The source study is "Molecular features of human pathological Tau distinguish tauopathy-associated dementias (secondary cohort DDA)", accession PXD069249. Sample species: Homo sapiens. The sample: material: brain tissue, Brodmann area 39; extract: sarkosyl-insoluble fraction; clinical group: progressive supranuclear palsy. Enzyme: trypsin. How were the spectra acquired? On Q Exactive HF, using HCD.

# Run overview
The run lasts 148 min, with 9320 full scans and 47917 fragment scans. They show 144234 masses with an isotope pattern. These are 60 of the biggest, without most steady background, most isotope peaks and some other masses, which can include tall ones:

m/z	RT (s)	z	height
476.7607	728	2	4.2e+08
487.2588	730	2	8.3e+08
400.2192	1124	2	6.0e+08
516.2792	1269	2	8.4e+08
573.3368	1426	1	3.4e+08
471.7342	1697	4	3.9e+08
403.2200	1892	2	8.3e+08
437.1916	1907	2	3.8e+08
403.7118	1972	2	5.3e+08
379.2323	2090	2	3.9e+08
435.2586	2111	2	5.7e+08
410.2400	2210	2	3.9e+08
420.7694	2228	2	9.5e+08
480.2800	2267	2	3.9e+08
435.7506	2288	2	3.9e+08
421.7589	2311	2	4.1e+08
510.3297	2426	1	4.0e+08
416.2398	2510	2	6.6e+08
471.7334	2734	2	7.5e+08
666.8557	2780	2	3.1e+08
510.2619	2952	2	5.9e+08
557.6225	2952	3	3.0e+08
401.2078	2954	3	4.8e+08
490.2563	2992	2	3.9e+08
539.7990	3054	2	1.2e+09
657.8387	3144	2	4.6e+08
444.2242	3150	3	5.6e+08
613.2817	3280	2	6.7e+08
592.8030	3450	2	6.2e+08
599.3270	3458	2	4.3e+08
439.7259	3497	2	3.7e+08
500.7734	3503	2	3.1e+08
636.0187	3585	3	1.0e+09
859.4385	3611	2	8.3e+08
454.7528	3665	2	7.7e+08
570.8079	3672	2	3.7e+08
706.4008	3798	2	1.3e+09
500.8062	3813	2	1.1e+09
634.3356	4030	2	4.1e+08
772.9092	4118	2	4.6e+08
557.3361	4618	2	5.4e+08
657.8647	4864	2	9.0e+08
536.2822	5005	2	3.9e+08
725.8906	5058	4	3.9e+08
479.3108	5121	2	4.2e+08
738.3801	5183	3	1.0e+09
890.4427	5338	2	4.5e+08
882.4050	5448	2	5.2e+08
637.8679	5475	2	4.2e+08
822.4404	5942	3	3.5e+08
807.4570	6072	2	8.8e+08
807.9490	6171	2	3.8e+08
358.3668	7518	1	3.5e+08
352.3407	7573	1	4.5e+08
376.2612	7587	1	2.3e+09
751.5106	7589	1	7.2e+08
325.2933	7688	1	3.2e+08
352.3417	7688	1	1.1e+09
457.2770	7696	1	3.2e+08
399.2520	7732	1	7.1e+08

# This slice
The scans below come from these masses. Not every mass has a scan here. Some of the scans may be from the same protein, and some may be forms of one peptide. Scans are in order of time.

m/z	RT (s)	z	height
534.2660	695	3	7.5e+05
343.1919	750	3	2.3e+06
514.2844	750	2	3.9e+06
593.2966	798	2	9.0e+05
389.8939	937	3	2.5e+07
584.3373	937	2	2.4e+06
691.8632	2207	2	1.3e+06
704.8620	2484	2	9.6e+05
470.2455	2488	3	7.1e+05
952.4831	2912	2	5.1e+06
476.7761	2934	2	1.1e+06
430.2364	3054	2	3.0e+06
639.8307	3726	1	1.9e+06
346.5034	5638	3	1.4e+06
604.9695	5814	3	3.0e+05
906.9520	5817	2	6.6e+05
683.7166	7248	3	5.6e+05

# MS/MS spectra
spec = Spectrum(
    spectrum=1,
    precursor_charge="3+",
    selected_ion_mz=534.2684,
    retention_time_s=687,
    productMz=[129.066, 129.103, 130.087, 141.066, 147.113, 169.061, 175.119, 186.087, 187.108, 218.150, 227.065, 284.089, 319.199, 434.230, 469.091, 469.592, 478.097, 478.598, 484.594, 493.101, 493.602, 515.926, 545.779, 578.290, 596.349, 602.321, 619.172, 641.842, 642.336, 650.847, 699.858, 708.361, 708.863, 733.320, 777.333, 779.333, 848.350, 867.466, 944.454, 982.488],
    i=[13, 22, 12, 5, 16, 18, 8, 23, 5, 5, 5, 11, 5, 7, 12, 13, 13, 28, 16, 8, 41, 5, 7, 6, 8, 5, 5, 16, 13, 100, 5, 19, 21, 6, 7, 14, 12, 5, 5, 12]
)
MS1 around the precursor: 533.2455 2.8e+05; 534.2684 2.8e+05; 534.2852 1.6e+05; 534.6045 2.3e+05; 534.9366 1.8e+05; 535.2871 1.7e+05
Interpreted peaks: 147.113 (y1 +K), 218.150 (y2 +A), 319.199 (y3 +T), 434.230 (y4 +D), 545.779 (y10 2+), 602.321 (y11 2+ +L), 650.847 (y12 2+ +P), 708.361 (y13 2+ +D), 186.087 (b2 +GQ), 129.103 (y1-H2O), 130.087 (y1-NH3), 641.842 (y12-H2O 2+), 642.336 (y12-NH3 2+), 169.061 (b2-NH3), 284.089 (b3-NH3), 708.863 (y13 2+ isotope)
Best match: GQDPLADRGEKDTAK - 99%

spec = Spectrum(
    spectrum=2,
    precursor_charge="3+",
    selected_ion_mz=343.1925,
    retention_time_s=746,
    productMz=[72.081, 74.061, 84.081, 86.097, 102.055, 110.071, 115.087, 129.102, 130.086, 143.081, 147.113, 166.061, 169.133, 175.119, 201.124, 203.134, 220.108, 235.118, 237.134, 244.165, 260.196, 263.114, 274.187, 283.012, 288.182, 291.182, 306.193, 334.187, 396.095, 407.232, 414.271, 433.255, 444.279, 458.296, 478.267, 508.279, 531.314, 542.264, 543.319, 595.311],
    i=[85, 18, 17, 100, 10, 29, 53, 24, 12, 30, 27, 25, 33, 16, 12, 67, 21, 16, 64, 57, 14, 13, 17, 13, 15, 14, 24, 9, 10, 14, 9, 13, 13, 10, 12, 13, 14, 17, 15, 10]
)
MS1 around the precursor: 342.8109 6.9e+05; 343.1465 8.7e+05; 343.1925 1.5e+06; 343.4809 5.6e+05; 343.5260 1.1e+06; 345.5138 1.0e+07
Interpreted peaks: 147.113 (y1 +K), 74.061 (y1 2+), 260.196 (y2 +I), 407.232 (y3 +M(ox)), 508.279 (y4 +T), 595.311 (y5 +S), 237.134 (b2 +VH), 334.187 (b3 +P), 433.255 (b4 +V), 129.102 (y1-H2O), 130.086 (y1-NH3), 444.279 (y4-CH4SO), 531.314 (y5-CH4SO), 306.193 (a3), 235.118 (int HP), 72.081 (Imm-V), 84.081 (Imm-K-NH3), 86.097 (Imm-L/I), 110.071 (Imm-H)
Best match: VHPVSTM(ox)IK - 99%

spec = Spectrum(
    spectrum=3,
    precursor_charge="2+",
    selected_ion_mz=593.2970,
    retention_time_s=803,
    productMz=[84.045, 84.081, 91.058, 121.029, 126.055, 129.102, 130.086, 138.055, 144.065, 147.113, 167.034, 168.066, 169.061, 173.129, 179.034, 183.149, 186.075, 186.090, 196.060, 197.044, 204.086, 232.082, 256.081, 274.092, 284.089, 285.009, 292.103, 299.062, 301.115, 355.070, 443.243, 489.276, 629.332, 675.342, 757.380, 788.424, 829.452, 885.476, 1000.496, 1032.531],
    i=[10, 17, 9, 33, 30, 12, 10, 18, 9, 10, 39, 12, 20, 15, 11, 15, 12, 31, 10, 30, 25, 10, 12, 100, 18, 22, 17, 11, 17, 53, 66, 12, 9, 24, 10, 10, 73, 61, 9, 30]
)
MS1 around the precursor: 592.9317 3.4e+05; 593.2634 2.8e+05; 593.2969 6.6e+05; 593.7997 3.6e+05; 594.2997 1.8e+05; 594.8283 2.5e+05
Relative to scan 1, the neutral mass is about 415.20 Da lighter. Shared peaks include scan 1's b2 and y1. Shifted by that mass, divided by the ion's charge: that scan's y12 2+ to 443.243 (y8 2+ here).
Interpreted peaks: 147.113 (y1 +K), 489.276 (y4 +RGE), 675.342 (y6 +AD), 788.424 (y7 +L), 885.476 (y8 +P), 443.243 (y8 2+), 1000.496 (y9 +D), 186.090 (b2 +GQ), 301.115 (b3 +D), 129.102 (y1-H2O), 130.086 (y1-NH3), 169.061 (b2-NH3), 284.089 (b3-NH3), 84.045 (Imm-E-H2O), 84.081 (Imm-K-NH3)
Best match: GQDPLADRGEK - 99%

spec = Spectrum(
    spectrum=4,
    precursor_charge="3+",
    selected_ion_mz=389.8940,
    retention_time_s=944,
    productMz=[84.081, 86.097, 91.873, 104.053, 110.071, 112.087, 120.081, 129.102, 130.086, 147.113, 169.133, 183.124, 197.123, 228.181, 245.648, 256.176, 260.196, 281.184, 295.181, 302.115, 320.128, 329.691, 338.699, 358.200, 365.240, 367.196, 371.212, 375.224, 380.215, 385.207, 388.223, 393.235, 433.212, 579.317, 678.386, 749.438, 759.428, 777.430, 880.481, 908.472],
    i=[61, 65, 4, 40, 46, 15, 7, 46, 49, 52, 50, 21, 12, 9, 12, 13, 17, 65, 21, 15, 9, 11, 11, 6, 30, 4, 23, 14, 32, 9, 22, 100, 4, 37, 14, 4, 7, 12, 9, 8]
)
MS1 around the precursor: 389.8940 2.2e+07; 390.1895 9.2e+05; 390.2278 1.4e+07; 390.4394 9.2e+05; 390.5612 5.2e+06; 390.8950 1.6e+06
Interpreted peaks: 147.113 (y1 +K), 260.196 (y2 +I), 579.317 (y5 +STM), 678.386 (y6 +V), 388.223 (y7 2+ +P), 256.176 (b2 +RV), 393.235 (b3 +H), 197.123 (b3 2+), 245.648 (b4 2+ +P), 295.181 (b5 2+ +V), 338.699 (b6 2+ +S), 777.430 (b7 +T), 908.472 (b8 +M), 129.102 (y1-H2O), 130.086 (y1-NH3), 120.081 (b2-NH3 2+), 375.224 (b3-H2O), 329.691 (b6-H2O 2+), 759.428 (b7-H2O), 380.215 (b7-H2O 2+), 228.181 (a2), 365.240 (a3), 749.438 (a7), 880.481 (a8), 302.115 (int STM-H2O), 320.128 (int STM), 385.207 (int PVST), 433.212 (int STMI), 84.081 (Imm-K-NH3), 86.097 (Imm-L/I), 104.053 (Imm-M), 110.071 (Imm-H), 112.087 (Imm-R-NH3)
Best match: RVHPVSTMIK - 99%

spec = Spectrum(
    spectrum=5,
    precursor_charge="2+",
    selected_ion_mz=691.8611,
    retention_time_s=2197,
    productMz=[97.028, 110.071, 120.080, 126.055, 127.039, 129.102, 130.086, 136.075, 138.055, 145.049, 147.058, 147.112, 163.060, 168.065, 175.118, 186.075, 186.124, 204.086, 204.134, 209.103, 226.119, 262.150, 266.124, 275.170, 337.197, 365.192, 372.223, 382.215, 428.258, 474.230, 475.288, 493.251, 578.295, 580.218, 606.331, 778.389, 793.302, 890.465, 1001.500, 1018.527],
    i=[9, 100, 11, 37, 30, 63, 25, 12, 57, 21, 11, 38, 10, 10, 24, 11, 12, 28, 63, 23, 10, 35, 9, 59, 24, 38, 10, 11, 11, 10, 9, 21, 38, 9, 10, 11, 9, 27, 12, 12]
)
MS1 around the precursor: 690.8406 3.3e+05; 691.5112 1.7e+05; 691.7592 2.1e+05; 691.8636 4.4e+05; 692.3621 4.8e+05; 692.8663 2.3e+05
Interpreted peaks: 147.112 (y1 +K), 204.134 (y2 +G), 275.170 (y3 +A), 475.288 (y5 +SL), 890.465 (y8 +LC(pam)Q), 1018.527 (y9 +Q), 578.295 (y10 2+ +H), 365.192 (b4), 493.251 (b5 +Q), 606.331 (b6 +L), 129.102 (y1-H2O), 130.086 (y1-NH3), 186.124 (y2-H2O), 1001.500 (y9-NH3), 337.197 (a4), 266.124 (int HQ), 110.071 (Imm-H)
Best match: GAVHQLC(pam)QSLAGK - 99%

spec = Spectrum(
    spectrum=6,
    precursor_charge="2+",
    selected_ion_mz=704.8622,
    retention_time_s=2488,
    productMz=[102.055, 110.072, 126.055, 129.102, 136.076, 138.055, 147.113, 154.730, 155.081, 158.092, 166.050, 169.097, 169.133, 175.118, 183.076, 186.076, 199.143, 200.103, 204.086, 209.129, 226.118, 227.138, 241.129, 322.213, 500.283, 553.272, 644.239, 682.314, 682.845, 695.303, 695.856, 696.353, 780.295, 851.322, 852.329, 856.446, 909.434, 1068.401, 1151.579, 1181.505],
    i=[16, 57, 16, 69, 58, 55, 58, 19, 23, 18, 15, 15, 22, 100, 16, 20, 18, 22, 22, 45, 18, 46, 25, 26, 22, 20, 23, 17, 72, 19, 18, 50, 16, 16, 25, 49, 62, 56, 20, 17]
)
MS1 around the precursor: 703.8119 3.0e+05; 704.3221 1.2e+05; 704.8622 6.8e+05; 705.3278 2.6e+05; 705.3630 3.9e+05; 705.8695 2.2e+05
Interpreted peaks: 175.118 (y1 +R), 553.272 (y4 +QYS), 682.314 (y5 +E), 909.434 (y7 +NL), 1151.579 (y9 +LE), 500.283 (b4), 856.446 (b7 +NLE), 158.092 (y1-NH3), 241.129 (b2-NH3), 695.856 (p-H2O 2+), 696.353 (p-NH3 2+), 102.055 (Imm-E), 136.076 (Imm-Y)
Best match: TRLENLEQYSR - 99%

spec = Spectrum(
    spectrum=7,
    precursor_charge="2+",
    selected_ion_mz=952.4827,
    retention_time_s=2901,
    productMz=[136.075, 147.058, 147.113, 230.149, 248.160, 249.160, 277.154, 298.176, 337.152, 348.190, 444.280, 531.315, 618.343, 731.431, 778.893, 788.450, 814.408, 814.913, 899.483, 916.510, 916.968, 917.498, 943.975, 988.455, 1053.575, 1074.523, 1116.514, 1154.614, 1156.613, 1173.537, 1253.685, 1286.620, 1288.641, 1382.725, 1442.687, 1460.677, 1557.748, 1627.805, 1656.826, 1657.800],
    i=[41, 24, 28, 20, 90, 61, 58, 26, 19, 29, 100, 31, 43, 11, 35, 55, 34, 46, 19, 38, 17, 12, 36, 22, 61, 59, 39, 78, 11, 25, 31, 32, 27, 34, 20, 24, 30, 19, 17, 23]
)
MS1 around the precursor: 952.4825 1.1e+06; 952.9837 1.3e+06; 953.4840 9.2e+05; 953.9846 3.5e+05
Interpreted peaks: none
Best match: no reliable match

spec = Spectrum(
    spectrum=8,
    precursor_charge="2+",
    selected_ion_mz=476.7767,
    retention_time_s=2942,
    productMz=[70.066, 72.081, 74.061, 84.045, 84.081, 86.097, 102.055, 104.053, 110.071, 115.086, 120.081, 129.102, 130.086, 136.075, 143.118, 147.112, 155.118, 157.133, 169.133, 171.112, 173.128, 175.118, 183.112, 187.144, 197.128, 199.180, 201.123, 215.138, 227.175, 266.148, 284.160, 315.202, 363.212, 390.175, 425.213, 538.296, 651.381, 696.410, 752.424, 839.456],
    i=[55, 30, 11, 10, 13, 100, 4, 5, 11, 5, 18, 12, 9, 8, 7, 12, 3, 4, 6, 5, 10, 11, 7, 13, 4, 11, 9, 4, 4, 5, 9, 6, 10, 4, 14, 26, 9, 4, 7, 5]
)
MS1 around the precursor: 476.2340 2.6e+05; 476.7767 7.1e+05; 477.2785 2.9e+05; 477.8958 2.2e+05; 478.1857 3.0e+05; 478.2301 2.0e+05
Interpreted peaks: 175.118 (y1 +R), 425.213 (y3 +YS), 538.296 (y4 +L), 651.381 (y5 +I), 752.424 (y6 +T), 839.456 (y7 +S), 201.123 (b2 +LS), 183.112 (b2-H2O), 284.160 (b3-H2O), 173.128 (a2), 187.144 (int TI-CO), 197.128 (int TI-H2O), 199.180 (int IL-CO), 215.138 (int TI), 227.175 (int IL), 74.061 (Imm-T), 86.097 (Imm-L/I), 136.075 (Imm-Y)
Best match: LSTILYSR - 99%

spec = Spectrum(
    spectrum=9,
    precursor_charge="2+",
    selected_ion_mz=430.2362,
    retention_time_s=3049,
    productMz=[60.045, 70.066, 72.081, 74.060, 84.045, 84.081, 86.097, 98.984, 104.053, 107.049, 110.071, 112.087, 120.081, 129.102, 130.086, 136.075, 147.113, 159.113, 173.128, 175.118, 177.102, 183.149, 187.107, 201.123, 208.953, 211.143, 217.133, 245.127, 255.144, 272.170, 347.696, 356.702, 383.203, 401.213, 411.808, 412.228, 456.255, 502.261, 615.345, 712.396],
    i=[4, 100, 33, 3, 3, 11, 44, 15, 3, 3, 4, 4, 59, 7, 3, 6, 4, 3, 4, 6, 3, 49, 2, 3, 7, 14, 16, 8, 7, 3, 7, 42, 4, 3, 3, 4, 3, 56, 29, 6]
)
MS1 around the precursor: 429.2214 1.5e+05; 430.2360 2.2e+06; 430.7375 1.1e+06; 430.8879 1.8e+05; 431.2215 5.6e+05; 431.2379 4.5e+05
Interpreted peaks: 175.118 (y1 +R), 272.170 (y2 +P), 502.261 (y4 +ET), 615.345 (y5 +I), 712.396 (y6 +P), 356.702 (y6 2+), 245.127 (b2 +FP), 255.144 (y2-NH3), 347.696 (y6-H2O 2+), 217.133 (a2), 183.149 (int PI-CO), 211.143 (int PI), 70.066 (Imm-P), 74.060 (Imm-T), 84.045 (Imm-E-H2O), 86.097 (Imm-L/I), 112.087 (Imm-R-NH3), 120.081 (Imm-F)
Best match: FPIETPR - 90%; or FPITEPR - 5%
These differ by one swap of neighbours.

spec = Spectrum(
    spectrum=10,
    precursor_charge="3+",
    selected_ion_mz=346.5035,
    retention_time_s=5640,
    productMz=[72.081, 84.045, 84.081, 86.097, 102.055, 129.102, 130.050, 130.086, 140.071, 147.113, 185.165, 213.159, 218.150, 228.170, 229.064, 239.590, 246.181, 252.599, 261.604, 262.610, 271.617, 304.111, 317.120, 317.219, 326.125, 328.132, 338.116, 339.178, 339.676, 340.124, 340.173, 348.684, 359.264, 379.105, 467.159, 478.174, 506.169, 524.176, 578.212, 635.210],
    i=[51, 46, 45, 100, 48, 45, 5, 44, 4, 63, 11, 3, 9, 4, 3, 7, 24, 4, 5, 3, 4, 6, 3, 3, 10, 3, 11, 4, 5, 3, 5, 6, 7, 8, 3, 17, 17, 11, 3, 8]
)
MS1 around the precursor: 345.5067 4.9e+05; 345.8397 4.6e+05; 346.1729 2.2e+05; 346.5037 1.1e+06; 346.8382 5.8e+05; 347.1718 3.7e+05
Interpreted peaks: 147.113 (y1 +K), 359.264 (y3 +VL), 129.102 (y1-H2O), 130.086 (y1-NH3), 72.081 (Imm-V), 84.045 (Imm-E-H2O), 84.081 (Imm-K-NH3), 86.097 (Imm-L/I), 102.055 (Imm-E)
Best match: TEM(ox)DWVLK - 70%; or TEM(ox)DWLVK - 15%
These differ by one swap of neighbours.

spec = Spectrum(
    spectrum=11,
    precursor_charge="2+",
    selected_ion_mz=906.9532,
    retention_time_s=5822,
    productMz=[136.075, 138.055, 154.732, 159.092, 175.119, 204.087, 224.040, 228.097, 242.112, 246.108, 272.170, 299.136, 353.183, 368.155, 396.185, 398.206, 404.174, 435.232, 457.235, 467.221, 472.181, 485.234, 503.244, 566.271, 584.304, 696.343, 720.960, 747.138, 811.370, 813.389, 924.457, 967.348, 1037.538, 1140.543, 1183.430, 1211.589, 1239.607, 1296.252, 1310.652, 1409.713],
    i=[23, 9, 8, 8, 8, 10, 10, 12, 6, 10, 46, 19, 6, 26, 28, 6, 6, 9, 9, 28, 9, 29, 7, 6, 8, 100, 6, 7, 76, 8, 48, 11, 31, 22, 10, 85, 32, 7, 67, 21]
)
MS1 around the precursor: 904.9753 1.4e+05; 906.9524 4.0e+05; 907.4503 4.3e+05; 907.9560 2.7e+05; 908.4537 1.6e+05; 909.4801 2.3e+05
Interpreted peaks: 175.119 (y1 +R), 272.170 (y2 +P), 435.232 (y3 +Y), 696.343 (y5 +NF), 811.370 (y6 +N(deam)), 924.457 (y7 +L), 1037.538 (y8 +L), 1211.589 (y9 +C(pam)), 1310.652 (y10 +V), 1409.713 (y11 +V), 246.108 (b3 +SGT), 404.174 (b5 +AS), 503.244 (b6 +V), 228.097 (b3-H2O), 299.136 (b4-H2O), 485.234 (b6-H2O), 584.304 (b7-H2O), 136.075 (Imm-Y)
Best match: SGTASVVC(pam)LLN(deam)NFYPR - 98%

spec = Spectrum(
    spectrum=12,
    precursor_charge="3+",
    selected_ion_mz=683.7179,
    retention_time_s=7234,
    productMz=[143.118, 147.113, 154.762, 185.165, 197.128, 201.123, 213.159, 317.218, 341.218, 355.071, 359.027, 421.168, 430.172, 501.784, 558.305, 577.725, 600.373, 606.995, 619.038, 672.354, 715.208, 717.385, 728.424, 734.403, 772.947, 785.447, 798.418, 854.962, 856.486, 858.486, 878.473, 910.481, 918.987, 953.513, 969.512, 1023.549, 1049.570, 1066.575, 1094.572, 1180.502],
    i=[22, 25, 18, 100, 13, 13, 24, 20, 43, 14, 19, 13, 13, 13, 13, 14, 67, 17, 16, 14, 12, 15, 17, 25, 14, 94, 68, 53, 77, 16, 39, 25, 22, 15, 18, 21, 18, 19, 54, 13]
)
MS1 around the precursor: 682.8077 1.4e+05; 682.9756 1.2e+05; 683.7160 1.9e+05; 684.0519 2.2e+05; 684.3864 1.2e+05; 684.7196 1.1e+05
Interpreted peaks: 147.113 (y1 +K), 317.218 (y3 +GI), 600.373 (y6 +PSV), 728.424 (y8 +GA), 785.447 (y9 +G), 856.486 (y10 +A), 798.418 (y17 2+), 854.962 (y18 2+ +I), 918.987 (y19 2+ +Q), 213.159 (b2 +LV), 341.218 (b3 +Q), 1023.549 (b9), 1094.572 (b10 +A), 910.481 (y19-NH3 2+), 185.165 (a2)
Best match: LVQIEYALAAVAGGAPSVGIK plus a sodium ion in place of a proton (+21.982 Da), site not determined - 90%

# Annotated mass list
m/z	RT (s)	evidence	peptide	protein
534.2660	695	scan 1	GQDPLADRGEKDTAK	MVP
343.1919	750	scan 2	VHPVSTM(ox)IK	LDHA
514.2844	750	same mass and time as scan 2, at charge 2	VHPVSTM(ox)IK	LDHA
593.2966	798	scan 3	GQDPLADRGEK	MVP
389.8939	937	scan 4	RVHPVSTMIK	LDHA
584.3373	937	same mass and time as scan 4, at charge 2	RVHPVSTMIK	LDHA
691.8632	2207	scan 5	GAVHQLC(pam)QSLAGK	QDPR
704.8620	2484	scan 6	TRLENLEQYSR	NPTX1
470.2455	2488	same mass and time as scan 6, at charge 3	TRLENLEQYSR	NPTX1
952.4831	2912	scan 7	unknown	-
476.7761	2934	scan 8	LSTILYSR	PSMB1
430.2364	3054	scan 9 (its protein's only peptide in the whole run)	FPIETPR	KCNK10 (rests on one peptide)
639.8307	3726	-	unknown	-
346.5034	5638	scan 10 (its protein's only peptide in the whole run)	TEM(ox)DWVLK (uncertain)	HNRNPF, if the peptide is right (rests on one peptide)
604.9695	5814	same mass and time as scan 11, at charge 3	SGTASVVC(pam)LLN(deam)NFYPR	Immunoglobulin kappa light chain (P0DOX7) (or a close relative)
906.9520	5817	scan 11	SGTASVVC(pam)LLN(deam)NFYPR	Immunoglobulin kappa light chain (P0DOX7) (or a close relative)
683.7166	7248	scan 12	LVQIEYALAAVAGGAPSVGIK and a sodium ion in place of a proton (+21.982 Da), position not fixed by the fragments	PSMA2

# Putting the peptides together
- Scans 1 and 3: 2 peptides of Major vault protein (MVP, Q14764). These scans cover residues 430-444 of its 893 residues.
- Scans 2 and 4: 2 peptides of L-lactate dehydrogenase A chain (LDHA, P00338). These scans cover residues 269-278 of its 332 residues.